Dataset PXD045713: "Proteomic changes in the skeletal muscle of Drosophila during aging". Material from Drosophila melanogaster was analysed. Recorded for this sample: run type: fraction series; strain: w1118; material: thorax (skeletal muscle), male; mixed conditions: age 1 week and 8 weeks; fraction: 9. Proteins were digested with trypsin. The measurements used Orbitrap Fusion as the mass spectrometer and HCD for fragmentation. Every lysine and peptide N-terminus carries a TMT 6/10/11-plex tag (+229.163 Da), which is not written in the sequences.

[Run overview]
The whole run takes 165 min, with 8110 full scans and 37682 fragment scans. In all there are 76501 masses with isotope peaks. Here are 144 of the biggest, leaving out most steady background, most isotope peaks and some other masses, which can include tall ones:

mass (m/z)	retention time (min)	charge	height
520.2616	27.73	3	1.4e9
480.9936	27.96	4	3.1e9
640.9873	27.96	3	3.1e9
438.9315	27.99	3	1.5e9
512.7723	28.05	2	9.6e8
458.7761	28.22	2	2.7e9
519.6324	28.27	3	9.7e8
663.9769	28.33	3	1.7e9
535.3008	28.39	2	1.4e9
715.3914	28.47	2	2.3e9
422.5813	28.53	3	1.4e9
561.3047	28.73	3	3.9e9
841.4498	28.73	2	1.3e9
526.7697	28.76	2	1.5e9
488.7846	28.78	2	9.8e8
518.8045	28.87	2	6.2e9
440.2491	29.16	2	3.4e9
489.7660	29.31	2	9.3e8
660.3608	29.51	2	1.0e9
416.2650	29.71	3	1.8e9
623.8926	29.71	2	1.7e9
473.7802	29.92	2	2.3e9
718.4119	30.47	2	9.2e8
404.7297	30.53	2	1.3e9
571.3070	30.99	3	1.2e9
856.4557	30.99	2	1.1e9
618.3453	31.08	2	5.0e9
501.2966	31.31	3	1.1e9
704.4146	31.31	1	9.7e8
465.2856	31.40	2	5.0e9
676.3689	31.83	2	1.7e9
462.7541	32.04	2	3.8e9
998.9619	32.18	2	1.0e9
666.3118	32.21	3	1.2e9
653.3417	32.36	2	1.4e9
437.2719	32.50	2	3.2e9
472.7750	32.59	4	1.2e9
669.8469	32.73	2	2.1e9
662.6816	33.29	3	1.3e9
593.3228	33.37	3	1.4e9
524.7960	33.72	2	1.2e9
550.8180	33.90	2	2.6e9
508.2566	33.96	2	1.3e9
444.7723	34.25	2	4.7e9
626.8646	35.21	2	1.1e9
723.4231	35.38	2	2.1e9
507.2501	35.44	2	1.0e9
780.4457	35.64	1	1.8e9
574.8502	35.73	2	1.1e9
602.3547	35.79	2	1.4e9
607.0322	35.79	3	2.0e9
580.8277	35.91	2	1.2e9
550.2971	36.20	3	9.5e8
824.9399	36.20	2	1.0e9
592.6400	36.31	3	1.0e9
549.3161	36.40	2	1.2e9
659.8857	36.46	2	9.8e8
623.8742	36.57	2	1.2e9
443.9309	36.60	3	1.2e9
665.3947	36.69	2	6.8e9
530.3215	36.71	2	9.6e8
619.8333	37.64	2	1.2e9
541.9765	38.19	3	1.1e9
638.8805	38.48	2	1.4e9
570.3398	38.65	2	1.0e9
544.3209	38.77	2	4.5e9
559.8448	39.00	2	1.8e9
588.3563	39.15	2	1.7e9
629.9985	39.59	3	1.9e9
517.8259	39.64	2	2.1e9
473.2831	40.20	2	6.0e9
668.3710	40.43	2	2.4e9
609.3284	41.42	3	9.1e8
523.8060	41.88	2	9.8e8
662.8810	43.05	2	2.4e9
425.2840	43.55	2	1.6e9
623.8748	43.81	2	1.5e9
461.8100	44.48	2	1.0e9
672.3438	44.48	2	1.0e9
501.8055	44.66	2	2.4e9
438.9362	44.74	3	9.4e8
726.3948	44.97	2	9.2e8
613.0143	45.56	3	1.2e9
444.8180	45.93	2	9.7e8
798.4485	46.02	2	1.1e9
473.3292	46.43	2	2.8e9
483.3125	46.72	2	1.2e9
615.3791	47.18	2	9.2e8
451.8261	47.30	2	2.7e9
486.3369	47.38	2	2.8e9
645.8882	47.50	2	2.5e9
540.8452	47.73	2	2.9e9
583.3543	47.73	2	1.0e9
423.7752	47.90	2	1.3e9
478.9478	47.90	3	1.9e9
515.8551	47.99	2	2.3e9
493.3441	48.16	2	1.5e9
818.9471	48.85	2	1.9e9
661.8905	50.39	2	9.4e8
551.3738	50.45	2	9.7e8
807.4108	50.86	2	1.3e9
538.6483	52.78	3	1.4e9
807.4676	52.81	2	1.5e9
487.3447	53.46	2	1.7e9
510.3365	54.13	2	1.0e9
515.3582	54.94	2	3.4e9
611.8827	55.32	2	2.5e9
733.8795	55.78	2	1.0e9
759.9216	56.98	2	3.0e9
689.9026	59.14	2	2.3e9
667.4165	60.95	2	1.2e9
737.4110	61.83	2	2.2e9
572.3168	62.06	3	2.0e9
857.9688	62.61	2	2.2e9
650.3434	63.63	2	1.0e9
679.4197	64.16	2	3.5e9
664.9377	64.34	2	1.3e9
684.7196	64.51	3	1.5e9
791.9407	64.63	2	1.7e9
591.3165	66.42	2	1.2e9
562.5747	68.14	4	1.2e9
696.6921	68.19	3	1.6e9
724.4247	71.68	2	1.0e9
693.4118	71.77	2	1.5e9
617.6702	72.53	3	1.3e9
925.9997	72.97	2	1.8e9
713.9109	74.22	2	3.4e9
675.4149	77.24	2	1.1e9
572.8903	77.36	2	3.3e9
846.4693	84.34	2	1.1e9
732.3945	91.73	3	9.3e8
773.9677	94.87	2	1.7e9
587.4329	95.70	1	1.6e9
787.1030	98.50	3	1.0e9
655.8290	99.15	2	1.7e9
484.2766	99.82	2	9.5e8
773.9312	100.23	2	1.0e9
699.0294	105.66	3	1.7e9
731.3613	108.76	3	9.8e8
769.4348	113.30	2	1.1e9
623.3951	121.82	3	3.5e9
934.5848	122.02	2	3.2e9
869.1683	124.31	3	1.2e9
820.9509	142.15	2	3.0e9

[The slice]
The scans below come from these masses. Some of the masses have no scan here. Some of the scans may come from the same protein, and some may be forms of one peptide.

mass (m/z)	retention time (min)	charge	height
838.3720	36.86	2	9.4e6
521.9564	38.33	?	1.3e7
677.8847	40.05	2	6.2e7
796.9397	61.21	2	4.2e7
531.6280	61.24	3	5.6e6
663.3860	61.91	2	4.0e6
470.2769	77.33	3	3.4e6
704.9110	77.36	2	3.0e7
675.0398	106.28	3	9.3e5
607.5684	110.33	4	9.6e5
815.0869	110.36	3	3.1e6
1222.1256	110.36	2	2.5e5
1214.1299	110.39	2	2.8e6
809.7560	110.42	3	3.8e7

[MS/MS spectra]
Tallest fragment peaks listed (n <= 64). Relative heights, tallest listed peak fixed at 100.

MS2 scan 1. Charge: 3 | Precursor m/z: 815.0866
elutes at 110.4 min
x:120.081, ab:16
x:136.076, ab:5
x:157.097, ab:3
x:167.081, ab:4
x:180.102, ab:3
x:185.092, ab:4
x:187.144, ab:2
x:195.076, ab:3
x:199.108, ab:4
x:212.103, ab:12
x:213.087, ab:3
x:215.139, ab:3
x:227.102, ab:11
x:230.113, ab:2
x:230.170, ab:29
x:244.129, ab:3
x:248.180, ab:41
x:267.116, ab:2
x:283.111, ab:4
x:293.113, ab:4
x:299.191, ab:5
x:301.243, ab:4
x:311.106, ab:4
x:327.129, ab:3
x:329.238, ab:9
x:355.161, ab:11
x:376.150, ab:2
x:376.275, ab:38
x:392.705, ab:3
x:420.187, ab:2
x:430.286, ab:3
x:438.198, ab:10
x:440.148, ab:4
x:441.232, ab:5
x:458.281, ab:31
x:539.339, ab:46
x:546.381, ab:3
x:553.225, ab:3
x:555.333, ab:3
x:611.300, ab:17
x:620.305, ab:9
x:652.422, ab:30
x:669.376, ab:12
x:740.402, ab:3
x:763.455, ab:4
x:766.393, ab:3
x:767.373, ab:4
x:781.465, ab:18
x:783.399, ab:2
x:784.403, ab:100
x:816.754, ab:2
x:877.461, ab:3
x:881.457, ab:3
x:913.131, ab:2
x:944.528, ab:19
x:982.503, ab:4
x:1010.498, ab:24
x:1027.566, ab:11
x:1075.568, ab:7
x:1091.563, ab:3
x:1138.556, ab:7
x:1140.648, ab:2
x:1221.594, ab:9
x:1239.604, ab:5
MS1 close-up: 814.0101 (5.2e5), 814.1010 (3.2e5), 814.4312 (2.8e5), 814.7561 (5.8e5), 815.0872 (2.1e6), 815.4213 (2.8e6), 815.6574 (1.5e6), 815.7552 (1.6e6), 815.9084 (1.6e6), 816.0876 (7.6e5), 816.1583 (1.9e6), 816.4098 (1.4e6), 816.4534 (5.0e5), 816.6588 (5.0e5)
Assigned peaks:
y1 +K 376.28
y2 +Y 539.34
y3 +L 652.42
y4 +E 781.47
y5 +Y 944.53
y6 +M[Oxidation] 1091.56
b1 +V 329.24
b2 +E 458.28
b3 +P 555.33
b4 +N 669.38
b5 +D 784.40
b6 +P 881.46
b7 +E 1010.50
b8 +Q 1138.56
b9 +T 1239.60
y4-H2O 763.46
y6-CH4SO 1027.57
y7-CH4SO 1140.65
b5-H2O 766.39
b5-NH3 767.37
b9-H2O 1221.59
a1 301.24
a2 430.29
a7 982.50
DP-CO internal 185.09
TI-CO internal 187.14
EP-CO internal 199.11
PN internal 212.10
DP internal 213.09
TI internal 215.14
EP internal 227.10
QT internal 230.11
M[Oxidation]Y-CO internal 283.11
YE internal 293.11
M[Oxidation]Y internal 311.11
PND internal 327.13
PEQ internal 355.16
M[Oxidation]YE internal 440.15
PNDPE internal 553.23
immonium Y 136.08
intact tag 230.17
Match: VEPNDPEQTIM[Oxidation]YELYK [confident, 99%]

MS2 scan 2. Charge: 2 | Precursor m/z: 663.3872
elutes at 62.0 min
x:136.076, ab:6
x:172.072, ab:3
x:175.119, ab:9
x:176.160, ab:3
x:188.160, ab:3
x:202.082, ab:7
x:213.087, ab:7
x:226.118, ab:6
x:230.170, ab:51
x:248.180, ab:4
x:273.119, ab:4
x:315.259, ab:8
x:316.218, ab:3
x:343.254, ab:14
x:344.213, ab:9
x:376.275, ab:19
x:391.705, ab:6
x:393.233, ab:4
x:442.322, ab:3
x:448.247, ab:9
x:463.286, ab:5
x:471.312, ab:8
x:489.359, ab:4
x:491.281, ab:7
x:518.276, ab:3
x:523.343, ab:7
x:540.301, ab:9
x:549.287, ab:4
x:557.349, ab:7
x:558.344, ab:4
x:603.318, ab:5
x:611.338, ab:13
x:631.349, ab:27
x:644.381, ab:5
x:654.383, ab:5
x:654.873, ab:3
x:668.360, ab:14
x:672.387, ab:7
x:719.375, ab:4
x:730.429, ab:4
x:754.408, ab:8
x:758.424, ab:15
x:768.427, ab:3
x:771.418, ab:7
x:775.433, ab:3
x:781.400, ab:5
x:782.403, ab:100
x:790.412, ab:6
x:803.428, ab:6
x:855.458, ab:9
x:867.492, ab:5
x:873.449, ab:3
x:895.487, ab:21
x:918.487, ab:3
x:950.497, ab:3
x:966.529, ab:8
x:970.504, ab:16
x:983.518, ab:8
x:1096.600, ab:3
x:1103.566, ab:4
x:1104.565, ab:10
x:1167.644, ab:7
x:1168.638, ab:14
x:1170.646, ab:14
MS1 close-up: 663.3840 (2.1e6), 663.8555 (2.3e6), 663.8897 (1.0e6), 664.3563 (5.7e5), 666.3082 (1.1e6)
Assigned peaks:
y1 +K 376.28
y2 +F 523.34
y3 +M 654.38
y4 +N 768.43
y5 +S 855.46
y6 +Q 983.52
b1 +L 343.25
b2 +Q 471.31
b3 +S 558.34
b4 +N 672.39
b5 +M 803.43
b6 +F 950.50
a1 315.26
a5 775.43
parent-NH3 2+ 654.87
intact tag 230.17
Match: LQSNMFK [confident, 99%]

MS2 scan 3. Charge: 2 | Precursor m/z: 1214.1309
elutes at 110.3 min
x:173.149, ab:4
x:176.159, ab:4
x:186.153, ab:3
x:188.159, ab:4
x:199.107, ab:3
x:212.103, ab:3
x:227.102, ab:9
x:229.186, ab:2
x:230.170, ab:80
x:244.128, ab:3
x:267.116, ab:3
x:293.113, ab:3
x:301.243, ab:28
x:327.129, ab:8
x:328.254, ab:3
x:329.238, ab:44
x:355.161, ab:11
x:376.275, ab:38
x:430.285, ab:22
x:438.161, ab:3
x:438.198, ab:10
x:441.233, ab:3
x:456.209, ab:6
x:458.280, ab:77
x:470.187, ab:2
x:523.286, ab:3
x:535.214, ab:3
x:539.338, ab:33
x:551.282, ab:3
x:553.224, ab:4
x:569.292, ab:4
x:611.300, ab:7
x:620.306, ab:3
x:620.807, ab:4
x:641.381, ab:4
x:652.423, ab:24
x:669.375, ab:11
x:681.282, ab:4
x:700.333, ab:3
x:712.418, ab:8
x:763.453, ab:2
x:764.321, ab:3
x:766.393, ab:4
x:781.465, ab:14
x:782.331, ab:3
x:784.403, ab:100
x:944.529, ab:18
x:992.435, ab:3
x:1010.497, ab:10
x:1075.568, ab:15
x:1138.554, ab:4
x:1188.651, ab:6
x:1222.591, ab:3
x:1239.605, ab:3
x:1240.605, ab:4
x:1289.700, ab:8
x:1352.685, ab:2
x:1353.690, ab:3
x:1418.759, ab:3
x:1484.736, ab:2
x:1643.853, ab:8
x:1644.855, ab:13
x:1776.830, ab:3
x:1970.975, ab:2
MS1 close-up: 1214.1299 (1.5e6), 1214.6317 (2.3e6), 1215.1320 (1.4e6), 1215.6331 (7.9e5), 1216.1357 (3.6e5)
Relative to scan 1, this peptide measures about 15.99 Da lighter. Shared peaks include scan 1's b7, b8, b9, y1, y2, y3, y4 and y5. Shifted by that mass: that scan's y6 to 1075.57.
Assigned peaks:
y1 +K 376.28
y2 +Y 539.34
y3 +L 652.42
y4 +E 781.47
y5 +Y 944.53
y6 +M 1075.57
y7 +I 1188.65
y8 +T 1289.70
y11 +PEQ 1643.85
b1 +V 329.24
b2 +E 458.28
b4 +PN 669.38
b5 +D 784.40
b7 +PE 1010.50
b8 +Q 1138.55
b9 +T 1239.61
b10 +I 1352.69
y4-H2O 763.45
b5-H2O 766.39
a1 301.24
a2 430.29
a4 641.38
EP-CO internal 199.11
PN internal 212.10
EP internal 227.10
YE internal 293.11
PND internal 327.13
PEQ internal 355.16
PEQT internal 456.21
DPEQ internal 470.19
PNDPE internal 553.22
PEQTI internal 569.29
PNDPEQ internal 681.28
PEQTIM internal 700.33
intact tag 230.17
b9 isotope 1240.61
b10 isotope 1353.69
y11 isotope 1644.86
Match: VEPNDPEQTIMYELYK [confident, 99%]

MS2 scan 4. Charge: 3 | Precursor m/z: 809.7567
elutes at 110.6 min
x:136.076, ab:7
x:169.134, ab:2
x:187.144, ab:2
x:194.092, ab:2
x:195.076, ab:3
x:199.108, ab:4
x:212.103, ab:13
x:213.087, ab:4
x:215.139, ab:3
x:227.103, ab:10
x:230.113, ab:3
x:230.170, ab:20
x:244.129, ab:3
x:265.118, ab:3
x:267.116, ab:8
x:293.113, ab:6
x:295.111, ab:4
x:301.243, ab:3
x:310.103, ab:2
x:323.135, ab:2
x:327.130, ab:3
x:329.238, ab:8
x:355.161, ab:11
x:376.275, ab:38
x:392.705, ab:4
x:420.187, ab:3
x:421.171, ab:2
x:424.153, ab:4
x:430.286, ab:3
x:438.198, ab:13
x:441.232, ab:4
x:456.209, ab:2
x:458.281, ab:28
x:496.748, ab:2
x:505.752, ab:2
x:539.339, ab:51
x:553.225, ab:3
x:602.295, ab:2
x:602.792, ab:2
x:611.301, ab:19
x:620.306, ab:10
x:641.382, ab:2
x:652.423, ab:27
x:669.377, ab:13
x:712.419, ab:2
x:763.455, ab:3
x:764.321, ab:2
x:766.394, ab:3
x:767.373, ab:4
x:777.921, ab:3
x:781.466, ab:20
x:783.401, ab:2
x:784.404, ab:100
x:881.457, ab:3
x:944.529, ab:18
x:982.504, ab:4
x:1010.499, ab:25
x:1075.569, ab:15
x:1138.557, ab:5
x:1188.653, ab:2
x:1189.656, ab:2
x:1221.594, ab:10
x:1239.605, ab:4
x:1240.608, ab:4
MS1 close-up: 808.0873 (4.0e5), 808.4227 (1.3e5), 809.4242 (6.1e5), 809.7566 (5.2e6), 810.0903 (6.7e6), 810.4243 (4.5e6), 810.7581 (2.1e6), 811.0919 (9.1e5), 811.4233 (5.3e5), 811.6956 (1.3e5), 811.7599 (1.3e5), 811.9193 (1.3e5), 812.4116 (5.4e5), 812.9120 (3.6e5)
Same neutral mass as scan 3, at another charge and at about the same time. The peaks in common include that scan's b9, y1, y2, y3, y4, y5, y6 and y7.
Assigned peaks:
y1 +K 376.28
y2 +Y 539.34
y3 +L 652.42
y4 +E 781.47
y5 +Y 944.53
y6 +M 1075.57
y7 +I 1188.65
b1 +V 329.24
b2 +E 458.28
b4 +PN 669.38
b5 +D 784.40
b6 +P 881.46
b7 +E 1010.50
b8 +Q 1138.56
b9 +T 1239.61
y4-H2O 763.46
b5-H2O 766.39
b5-NH3 767.37
b9-H2O 1221.59
a1 301.24
a2 430.29
a4 641.38
a7 982.50
TI-CO internal 187.14
EP-CO internal 199.11
PN internal 212.10
DP internal 213.09
TI internal 215.14
EP internal 227.10
QT internal 230.11
YE-CO internal 265.12
MY-CO internal 267.12
YE internal 293.11
MY internal 295.11
PND internal 327.13
PEQ internal 355.16
MYE internal 424.15
PEQT internal 456.21
PNDPE internal 553.23
immonium Y 136.08
intact tag 230.17
y7 isotope 1189.66
b9 isotope 1240.61
Match: VEPNDPEQTIMYELYK [confident, 99%]

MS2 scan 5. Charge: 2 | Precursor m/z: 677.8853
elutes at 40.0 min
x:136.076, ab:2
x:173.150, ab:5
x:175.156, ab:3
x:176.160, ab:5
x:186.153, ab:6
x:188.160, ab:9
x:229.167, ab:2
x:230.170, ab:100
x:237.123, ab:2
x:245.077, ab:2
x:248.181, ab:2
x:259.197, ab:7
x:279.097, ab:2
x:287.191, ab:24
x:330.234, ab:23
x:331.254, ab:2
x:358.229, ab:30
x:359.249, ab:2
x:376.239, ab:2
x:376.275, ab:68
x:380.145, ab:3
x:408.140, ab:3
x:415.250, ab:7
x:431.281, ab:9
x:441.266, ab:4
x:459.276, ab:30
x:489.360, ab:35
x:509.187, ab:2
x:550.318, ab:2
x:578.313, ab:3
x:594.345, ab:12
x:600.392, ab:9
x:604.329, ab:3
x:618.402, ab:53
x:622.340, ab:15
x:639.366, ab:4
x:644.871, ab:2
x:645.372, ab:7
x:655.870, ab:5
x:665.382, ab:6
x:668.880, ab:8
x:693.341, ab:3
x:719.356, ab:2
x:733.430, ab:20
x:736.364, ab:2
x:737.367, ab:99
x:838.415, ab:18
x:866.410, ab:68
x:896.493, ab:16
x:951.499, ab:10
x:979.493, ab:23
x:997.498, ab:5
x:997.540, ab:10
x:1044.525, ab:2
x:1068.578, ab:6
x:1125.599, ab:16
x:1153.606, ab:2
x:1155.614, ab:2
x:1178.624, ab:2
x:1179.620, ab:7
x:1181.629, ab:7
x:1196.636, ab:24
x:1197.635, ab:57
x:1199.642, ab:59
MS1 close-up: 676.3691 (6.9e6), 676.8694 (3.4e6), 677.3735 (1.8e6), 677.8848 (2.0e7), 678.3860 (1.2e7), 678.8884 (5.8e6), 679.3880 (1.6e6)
Assigned peaks:
y1 +K 376.28
y2 +I 489.36
y3 +E 618.40
y4 +D 733.43
y5 +Y 896.49
y6 +T 997.54
y7 +A 1068.58
b1 +G 287.19
b2 +A 358.23
b3 +T 459.28
b4 +Y 622.34
b5 +D 737.37
b6 +E 866.41
b7 +I 979.49
y1-NH3 359.25
y3-H2O 600.39
b3-H2O 441.27
b4-H2O 604.33
b5-H2O 719.36
a1 259.20
a2 330.23
a3 431.28
a4 594.35
a6 838.42
a7 951.50
parent-H2O 2+ 668.88
DE internal 245.08
YD internal 279.10
TYD internal 380.15
YDE internal 408.14
TYDE internal 509.19
immonium Y 136.08
intact tag 230.17
Match: GATYDEIK [confident, 99%]

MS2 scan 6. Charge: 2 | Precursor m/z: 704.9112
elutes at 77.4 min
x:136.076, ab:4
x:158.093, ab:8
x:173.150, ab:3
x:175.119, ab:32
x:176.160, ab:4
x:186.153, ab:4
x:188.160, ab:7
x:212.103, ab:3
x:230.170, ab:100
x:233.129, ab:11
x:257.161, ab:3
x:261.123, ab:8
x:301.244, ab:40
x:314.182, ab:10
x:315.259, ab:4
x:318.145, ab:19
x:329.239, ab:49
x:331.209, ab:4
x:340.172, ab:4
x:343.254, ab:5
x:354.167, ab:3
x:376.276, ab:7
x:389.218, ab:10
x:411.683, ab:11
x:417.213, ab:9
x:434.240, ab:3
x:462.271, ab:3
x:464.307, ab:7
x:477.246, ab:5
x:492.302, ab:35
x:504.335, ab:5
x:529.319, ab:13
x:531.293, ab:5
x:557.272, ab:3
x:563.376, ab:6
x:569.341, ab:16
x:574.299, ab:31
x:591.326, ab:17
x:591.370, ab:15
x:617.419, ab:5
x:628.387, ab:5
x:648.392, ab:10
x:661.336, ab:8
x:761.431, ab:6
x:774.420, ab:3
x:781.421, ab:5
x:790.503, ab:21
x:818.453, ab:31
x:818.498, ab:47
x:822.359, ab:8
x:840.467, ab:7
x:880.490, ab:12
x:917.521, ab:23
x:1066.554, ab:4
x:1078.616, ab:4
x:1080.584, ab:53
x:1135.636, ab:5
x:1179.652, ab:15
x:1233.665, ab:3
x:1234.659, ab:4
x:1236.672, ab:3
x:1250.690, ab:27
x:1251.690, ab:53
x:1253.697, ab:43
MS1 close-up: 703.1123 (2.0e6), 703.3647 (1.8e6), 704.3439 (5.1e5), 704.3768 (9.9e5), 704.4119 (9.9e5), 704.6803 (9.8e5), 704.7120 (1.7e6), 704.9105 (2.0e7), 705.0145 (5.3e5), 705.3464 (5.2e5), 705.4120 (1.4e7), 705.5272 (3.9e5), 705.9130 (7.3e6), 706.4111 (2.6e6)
Assigned peaks:
y1 +R 175.12
y3 +GV 331.21
y5 +PY 591.33
y7 +GL 761.43
y8 +G 818.45
y9 +V 917.52
y10 +Y 1080.58
b1 +V 329.24
b2 +Y 492.30
b3 +V 591.37
b4 +G 648.39
b6 +GL 818.50
b8 +PY 1078.62
b9 +G 1135.64
y1-NH3 158.09
y2-NH3 257.16
y3-NH3 314.18
y4-NH3 477.25
y5-NH3 574.30
a1 301.24
a2 464.31
a3 563.38
a6 790.50
PY-CO internal 233.13
PY internal 261.12
PYG internal 318.15
PYGV internal 417.21
immonium Y 136.08
intact tag 230.17
Match: VYVGGLPYGVR [confident, 99%]

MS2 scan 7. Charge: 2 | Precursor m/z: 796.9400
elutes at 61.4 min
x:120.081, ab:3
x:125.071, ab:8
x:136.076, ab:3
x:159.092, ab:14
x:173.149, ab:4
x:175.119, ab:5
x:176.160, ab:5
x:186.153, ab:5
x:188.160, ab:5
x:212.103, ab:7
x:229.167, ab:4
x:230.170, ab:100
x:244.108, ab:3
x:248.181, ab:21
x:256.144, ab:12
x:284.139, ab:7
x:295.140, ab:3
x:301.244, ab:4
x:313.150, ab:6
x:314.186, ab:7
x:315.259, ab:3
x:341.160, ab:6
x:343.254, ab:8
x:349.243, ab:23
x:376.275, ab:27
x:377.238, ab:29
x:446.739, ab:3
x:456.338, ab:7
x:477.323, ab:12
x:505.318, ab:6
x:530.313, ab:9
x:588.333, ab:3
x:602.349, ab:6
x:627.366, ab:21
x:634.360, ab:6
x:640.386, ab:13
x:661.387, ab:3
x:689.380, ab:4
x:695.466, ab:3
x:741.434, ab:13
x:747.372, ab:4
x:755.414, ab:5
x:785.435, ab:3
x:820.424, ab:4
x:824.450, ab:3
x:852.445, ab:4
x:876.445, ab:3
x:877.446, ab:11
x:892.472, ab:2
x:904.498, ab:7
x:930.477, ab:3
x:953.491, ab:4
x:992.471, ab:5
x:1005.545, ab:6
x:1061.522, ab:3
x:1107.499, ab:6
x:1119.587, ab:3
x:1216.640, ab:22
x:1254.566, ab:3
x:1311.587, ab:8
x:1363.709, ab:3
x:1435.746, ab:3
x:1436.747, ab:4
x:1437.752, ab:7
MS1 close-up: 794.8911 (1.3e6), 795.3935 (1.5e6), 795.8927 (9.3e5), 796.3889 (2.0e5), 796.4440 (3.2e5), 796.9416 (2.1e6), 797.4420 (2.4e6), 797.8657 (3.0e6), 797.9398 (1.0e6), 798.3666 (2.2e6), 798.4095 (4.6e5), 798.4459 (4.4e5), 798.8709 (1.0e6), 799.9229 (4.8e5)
Assigned peaks:
y1 +K 376.28
y2 +T 477.32
y3 +Y 640.39
y4 +T 741.43
y5 +Y 904.50
y6 +T 1005.55
y7 +N 1119.59
y8 +P 1216.64
b1 +F 377.24
b3 +PN 588.33
b4 +T 689.38
b5 +Y 852.45
b6 +T 953.49
a1 349.24
a4 661.39
a5 824.45
PNT-H2O internal 295.14
PNT internal 313.15
immonium F 120.08
immonium Y 136.08
intact tag 230.17
Match: FPNTYTYTK [confident, 99%]

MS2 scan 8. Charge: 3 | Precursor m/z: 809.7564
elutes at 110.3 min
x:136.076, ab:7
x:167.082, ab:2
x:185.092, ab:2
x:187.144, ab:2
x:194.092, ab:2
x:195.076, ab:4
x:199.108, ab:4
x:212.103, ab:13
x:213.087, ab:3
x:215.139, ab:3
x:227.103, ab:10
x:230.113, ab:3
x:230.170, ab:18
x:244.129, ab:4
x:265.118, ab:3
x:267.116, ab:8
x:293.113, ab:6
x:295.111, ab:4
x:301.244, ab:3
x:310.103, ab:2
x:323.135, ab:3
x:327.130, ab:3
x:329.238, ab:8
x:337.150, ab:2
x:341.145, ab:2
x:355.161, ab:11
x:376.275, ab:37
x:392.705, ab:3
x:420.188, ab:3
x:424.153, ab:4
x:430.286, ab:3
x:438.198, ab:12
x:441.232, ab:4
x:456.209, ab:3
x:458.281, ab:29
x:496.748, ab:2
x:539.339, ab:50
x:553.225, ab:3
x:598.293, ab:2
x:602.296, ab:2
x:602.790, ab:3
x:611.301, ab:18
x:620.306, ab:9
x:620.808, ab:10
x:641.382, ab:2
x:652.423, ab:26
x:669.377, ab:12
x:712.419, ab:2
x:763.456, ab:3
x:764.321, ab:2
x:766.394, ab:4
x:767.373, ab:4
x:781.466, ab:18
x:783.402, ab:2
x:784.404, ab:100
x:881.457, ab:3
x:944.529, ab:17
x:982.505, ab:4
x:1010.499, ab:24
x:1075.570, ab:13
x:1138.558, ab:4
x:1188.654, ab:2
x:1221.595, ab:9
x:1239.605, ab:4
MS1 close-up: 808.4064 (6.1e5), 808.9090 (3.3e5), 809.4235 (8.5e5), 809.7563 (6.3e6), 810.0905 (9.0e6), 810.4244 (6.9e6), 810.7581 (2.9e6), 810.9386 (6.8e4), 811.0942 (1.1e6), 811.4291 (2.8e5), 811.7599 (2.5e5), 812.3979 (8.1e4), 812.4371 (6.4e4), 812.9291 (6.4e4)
Same neutral mass as scan 3, at another charge and at about the same time. Recurring here: that scan's b9, y1, y2, y3, y4, y5, y6 and y7.
Assigned peaks:
y1 +K 376.28
y2 +Y 539.34
y3 +L 652.42
y4 +E 781.47
y5 +Y 944.53
y6 +M 1075.57
y7 +I 1188.65
b1 +V 329.24
b2 +E 458.28
b4 +PN 669.38
b5 +D 784.40
b6 +P 881.46
b7 +E 1010.50
b8 +Q 1138.56
b9 +T 1239.61
y4-H2O 763.46
b5-H2O 766.39
b5-NH3 767.37
b9-H2O 1221.60
a1 301.24
a2 430.29
a4 641.38
a7 982.51
DP-CO internal 185.09
TI-CO internal 187.14
EP-CO internal 199.11
PN internal 212.10
DP internal 213.09
TI internal 215.14
EP internal 227.10
QT internal 230.11
YE-CO internal 265.12
MY-CO internal 267.12
YE internal 293.11
MY internal 295.11
EPN-H2O internal 323.14
PND internal 327.13
PEQ-H2O internal 337.15
EPN internal 341.15
PEQ internal 355.16
MYE internal 424.15
PEQT internal 456.21
PNDPE internal 553.23
immonium Y 136.08
intact tag 230.17
Match: VEPNDPEQTIMYELYK [confident, 99%]

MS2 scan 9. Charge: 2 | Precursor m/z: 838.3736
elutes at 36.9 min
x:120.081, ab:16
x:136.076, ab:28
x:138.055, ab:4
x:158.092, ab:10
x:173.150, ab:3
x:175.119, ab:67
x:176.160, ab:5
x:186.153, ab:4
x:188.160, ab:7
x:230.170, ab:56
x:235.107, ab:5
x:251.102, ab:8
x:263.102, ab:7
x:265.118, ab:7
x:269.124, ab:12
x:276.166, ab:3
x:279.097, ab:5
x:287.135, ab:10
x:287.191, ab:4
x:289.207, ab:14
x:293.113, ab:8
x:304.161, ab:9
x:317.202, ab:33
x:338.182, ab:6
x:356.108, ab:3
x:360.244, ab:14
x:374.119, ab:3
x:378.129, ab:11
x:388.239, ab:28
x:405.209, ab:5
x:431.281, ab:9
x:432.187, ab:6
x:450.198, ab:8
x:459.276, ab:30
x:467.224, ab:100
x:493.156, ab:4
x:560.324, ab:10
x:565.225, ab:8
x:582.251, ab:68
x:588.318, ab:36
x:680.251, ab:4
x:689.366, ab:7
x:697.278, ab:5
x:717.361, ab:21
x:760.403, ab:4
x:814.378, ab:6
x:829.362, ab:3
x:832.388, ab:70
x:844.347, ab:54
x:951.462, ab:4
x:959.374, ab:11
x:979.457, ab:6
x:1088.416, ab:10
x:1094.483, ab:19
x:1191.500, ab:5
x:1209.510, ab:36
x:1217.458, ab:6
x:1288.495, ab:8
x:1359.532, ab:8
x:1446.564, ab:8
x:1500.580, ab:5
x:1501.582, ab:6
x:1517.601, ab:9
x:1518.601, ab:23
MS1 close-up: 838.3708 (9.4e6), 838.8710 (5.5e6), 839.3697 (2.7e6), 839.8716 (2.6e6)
Assigned peaks:
y1 +R 175.12
y2 +E 304.16
y3 +Y 467.22
y4 +D 582.25
y5 +D 697.28
y6 +F 844.35
y7 +D 959.37
y8 +E 1088.42
y9 +E 1217.46
y10 +A 1288.50
y11 +A 1359.53
b1 +S 317.20
b2 +A 388.24
b3 +A 459.28
b4 +E 588.32
b5 +E 717.36
b6 +D 832.39
b7 +F 979.46
b8 +D 1094.48
b9 +D 1209.51
y1-NH3 158.09
y2-NH3 287.14
y3-NH3 450.20
y4-NH3 565.23
y5-NH3 680.25
b6-H2O 814.38
b9-H2O 1191.50
a1 289.21
a2 360.24
a3 431.28
a4 560.32
a5 689.37
a7 951.46
parent-H2O 2+ 829.36
DF-CO internal 235.11
DY-CO internal 251.10
DF internal 263.10
YE-CO internal 265.12
DY internal 279.10
YE internal 293.11
EED-H2O internal 356.11
EED internal 374.12
DFD internal 378.13
DFDD internal 493.16
immonium F 120.08
immonium Y 136.08
intact tag 230.17
Match: SAAEEDFDDYER [fairly confident, 90%]

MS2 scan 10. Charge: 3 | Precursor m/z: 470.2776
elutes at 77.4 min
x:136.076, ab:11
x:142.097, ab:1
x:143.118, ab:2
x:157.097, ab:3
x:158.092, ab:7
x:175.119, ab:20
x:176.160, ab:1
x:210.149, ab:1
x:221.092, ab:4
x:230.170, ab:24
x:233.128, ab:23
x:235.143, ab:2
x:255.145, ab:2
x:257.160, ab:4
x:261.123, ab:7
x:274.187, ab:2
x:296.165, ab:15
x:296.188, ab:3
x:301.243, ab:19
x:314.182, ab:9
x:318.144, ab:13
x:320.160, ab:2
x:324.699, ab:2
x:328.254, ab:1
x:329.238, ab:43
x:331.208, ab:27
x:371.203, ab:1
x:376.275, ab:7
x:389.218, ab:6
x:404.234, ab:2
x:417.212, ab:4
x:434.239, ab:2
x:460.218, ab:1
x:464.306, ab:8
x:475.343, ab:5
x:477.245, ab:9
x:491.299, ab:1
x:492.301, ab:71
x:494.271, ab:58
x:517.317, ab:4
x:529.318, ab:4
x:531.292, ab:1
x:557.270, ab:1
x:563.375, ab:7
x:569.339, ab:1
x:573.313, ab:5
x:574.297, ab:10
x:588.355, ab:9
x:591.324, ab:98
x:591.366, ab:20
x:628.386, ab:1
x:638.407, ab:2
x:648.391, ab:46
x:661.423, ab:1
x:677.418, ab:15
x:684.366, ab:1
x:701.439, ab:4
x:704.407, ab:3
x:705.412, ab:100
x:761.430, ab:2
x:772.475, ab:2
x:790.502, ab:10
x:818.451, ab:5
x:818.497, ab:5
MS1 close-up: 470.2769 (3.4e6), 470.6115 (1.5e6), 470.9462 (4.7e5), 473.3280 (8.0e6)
Same neutral mass as scan 6, at another charge and at about the same time. Shared peaks include scan 6's b3, b4, b6, y1, y3, y5, y7 and y8.
Assigned peaks:
y1 +R 175.12
y2 +V 274.19
y3 +G 331.21
y4 +Y 494.27
y5 +P 591.32
y5 2+ 296.17
y6 +L 704.41
y7 +G 761.43
y8 +G 818.45
b1 +V 329.24
b2 +Y 492.30
b3 +V 591.37
b4 +G 648.39
b5 +G 705.41
b6 +L 818.50
y1-NH3 158.09
y2-NH3 257.16
y3-NH3 314.18
y4-NH3 477.25
y5-NH3 574.30
a1 301.24
a2 464.31
a3 563.38
a5 677.42
a6 790.50
VG internal 157.10
YG internal 221.09
PY-CO internal 233.13
PY internal 261.12
PYG internal 318.14
YVG internal 320.16
PYGV internal 417.21
immonium Y 136.08
intact tag 230.17
Match: VYVGGLPYGVR [confident, 99%]
Probably co-isolated: SSLALAYVK (3+), giving y1 376.28, b2 404.23, y2 475.34, b3 517.32, b4 588.36, y3 638.41, b5 701.44, b6 772.48

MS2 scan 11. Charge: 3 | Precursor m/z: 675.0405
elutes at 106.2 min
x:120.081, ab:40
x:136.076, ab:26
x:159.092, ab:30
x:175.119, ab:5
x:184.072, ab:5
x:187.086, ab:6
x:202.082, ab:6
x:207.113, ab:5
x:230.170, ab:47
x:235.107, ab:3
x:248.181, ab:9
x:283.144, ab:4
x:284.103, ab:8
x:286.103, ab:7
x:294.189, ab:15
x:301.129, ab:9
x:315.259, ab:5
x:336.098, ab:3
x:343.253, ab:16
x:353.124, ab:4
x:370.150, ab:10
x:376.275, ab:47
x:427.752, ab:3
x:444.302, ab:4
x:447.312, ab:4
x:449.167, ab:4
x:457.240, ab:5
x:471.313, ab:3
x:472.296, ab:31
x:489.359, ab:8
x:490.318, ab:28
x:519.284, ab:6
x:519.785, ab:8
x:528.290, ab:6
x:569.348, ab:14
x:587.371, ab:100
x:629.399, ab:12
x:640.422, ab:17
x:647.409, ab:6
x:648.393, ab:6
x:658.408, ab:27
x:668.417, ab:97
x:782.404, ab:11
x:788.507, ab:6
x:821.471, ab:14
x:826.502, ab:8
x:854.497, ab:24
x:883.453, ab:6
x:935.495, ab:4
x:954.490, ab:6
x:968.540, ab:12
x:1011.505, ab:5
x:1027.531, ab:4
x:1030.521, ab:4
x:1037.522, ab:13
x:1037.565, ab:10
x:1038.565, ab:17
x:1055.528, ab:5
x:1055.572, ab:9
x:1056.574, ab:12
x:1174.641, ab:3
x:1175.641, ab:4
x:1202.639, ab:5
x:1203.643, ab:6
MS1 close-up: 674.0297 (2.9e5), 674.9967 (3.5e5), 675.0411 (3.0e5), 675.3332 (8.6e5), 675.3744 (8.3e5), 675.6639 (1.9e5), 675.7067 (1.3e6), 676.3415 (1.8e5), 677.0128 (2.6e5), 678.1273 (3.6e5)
Assigned peaks:
y1 +K 376.28
y2 +N 490.32
y3 +P 587.37
y3 2+ 294.19
y4 +A 658.41
y5 +Y 821.47
y7 2+ +SF 528.29
b1 +I 343.25
b2 +E 472.30
b3 +P 569.35
b4 +V 668.42
b5 +W 854.50
b6 +N 968.54
b7 +S 1055.57
b8 +F 1202.64
y7-H2O 2+ 519.28
b7-H2O 1037.57
a1 315.26
a2 444.30
a4 640.42
a5 826.50
a8 1174.64
NS-H2O internal 184.07
NS internal 202.08
SF-CO internal 207.11
SF internal 235.11
WN internal 301.13
immonium F 120.08
immonium Y 136.08
immonium W 159.09
intact tag 230.17
a8 isotope 1175.64
b8 isotope 1203.64
Match: IEPVWNSFYAPNK [confident, 99%]

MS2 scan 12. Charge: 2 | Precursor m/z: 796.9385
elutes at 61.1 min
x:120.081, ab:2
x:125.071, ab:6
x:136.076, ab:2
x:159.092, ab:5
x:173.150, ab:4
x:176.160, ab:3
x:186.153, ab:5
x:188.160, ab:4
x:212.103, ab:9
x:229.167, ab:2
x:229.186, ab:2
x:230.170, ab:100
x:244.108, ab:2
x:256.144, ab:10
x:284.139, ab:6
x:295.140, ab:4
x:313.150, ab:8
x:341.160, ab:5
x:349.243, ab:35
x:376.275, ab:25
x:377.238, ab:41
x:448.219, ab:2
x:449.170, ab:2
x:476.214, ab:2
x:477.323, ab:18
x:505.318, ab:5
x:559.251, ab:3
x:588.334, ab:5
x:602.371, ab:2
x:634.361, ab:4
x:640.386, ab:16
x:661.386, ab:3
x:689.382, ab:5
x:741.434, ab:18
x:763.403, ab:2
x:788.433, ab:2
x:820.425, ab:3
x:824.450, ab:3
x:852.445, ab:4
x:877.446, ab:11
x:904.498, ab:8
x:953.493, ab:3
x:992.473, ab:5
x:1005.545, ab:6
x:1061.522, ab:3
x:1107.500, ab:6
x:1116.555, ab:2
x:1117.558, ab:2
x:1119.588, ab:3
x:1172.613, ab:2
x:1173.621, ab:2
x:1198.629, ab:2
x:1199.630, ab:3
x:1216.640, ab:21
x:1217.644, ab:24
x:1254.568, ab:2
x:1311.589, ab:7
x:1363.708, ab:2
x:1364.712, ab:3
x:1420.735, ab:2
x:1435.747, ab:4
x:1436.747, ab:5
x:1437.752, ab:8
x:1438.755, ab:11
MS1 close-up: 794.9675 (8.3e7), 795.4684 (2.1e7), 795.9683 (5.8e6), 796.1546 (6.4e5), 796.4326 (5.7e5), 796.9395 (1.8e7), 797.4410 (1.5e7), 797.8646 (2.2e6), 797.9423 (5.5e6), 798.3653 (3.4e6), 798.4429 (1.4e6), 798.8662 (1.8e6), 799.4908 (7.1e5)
Same precursor as scan 7 and at about the same time. Recurring here: scan 7's y1, y2, y3, y4, y5, y6, y7 and y8.
Assigned peaks:
y1 +K 376.28
y2 +T 477.32
y3 +Y 640.39
y4 +T 741.43
y5 +Y 904.50
y6 +T 1005.55
y7 +N 1119.59
y8 +P 1216.64
b1 +F 377.24
b3 +PN 588.33
b4 +T 689.38
b5 +Y 852.45
b6 +T 953.49
b7 +Y 1116.56
y8-H2O 1198.63
a1 349.24
a4 661.39
a5 824.45
parent-NH3 2+ 788.43
PN internal 212.10
PNT-H2O internal 295.14
PNT internal 313.15
PNTY internal 476.21
immonium F 120.08
immonium Y 136.08
intact tag 230.17
b7 isotope 1117.56
y8-H2O isotope 1199.63
y8 isotope 1217.64
Match: FPNTYTYTK [confident, 99%]

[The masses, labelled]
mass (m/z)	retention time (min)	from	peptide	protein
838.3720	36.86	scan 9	SAAEEDFDDYER	Sec16
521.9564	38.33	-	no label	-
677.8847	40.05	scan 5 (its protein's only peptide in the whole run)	GATYDEIK	Gapdh1 (rests on one peptide)
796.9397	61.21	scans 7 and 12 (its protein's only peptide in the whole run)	FPNTYTYTK	Sgp (rests on one peptide)
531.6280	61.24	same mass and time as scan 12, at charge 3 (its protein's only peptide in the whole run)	FPNTYTYTK	Sgp (rests on one peptide)
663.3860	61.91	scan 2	LQSNMFK	Sec16
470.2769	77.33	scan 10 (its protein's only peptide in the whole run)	VYVGGLPYGVR	B52 (rests on one peptide)
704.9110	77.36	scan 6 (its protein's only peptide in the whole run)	VYVGGLPYGVR	B52 (rests on one peptide)
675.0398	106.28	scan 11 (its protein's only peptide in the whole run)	IEPVWNSFYAPNK	alpha-Est10 (rests on one peptide)
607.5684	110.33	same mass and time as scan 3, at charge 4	VEPNDPEQTIMYELYK	LD44914p (Q95TK5)
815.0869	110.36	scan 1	VEPNDPEQTIM[Oxidation]YELYK	LD44914p (Q95TK5)
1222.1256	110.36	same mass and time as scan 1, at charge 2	VEPNDPEQTIM[Oxidation]YELYK	LD44914p (Q95TK5)
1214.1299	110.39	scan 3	VEPNDPEQTIMYELYK	LD44914p (Q95TK5)
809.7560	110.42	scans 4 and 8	VEPNDPEQTIMYELYK	LD44914p (Q95TK5)

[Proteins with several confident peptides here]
- Scans 2 and 9: 2 peptides of Secretory 16, isoform F (Sec16, M9PHF1). These scans cover residues 870-881 and 2195-2201 of its 2250 residues.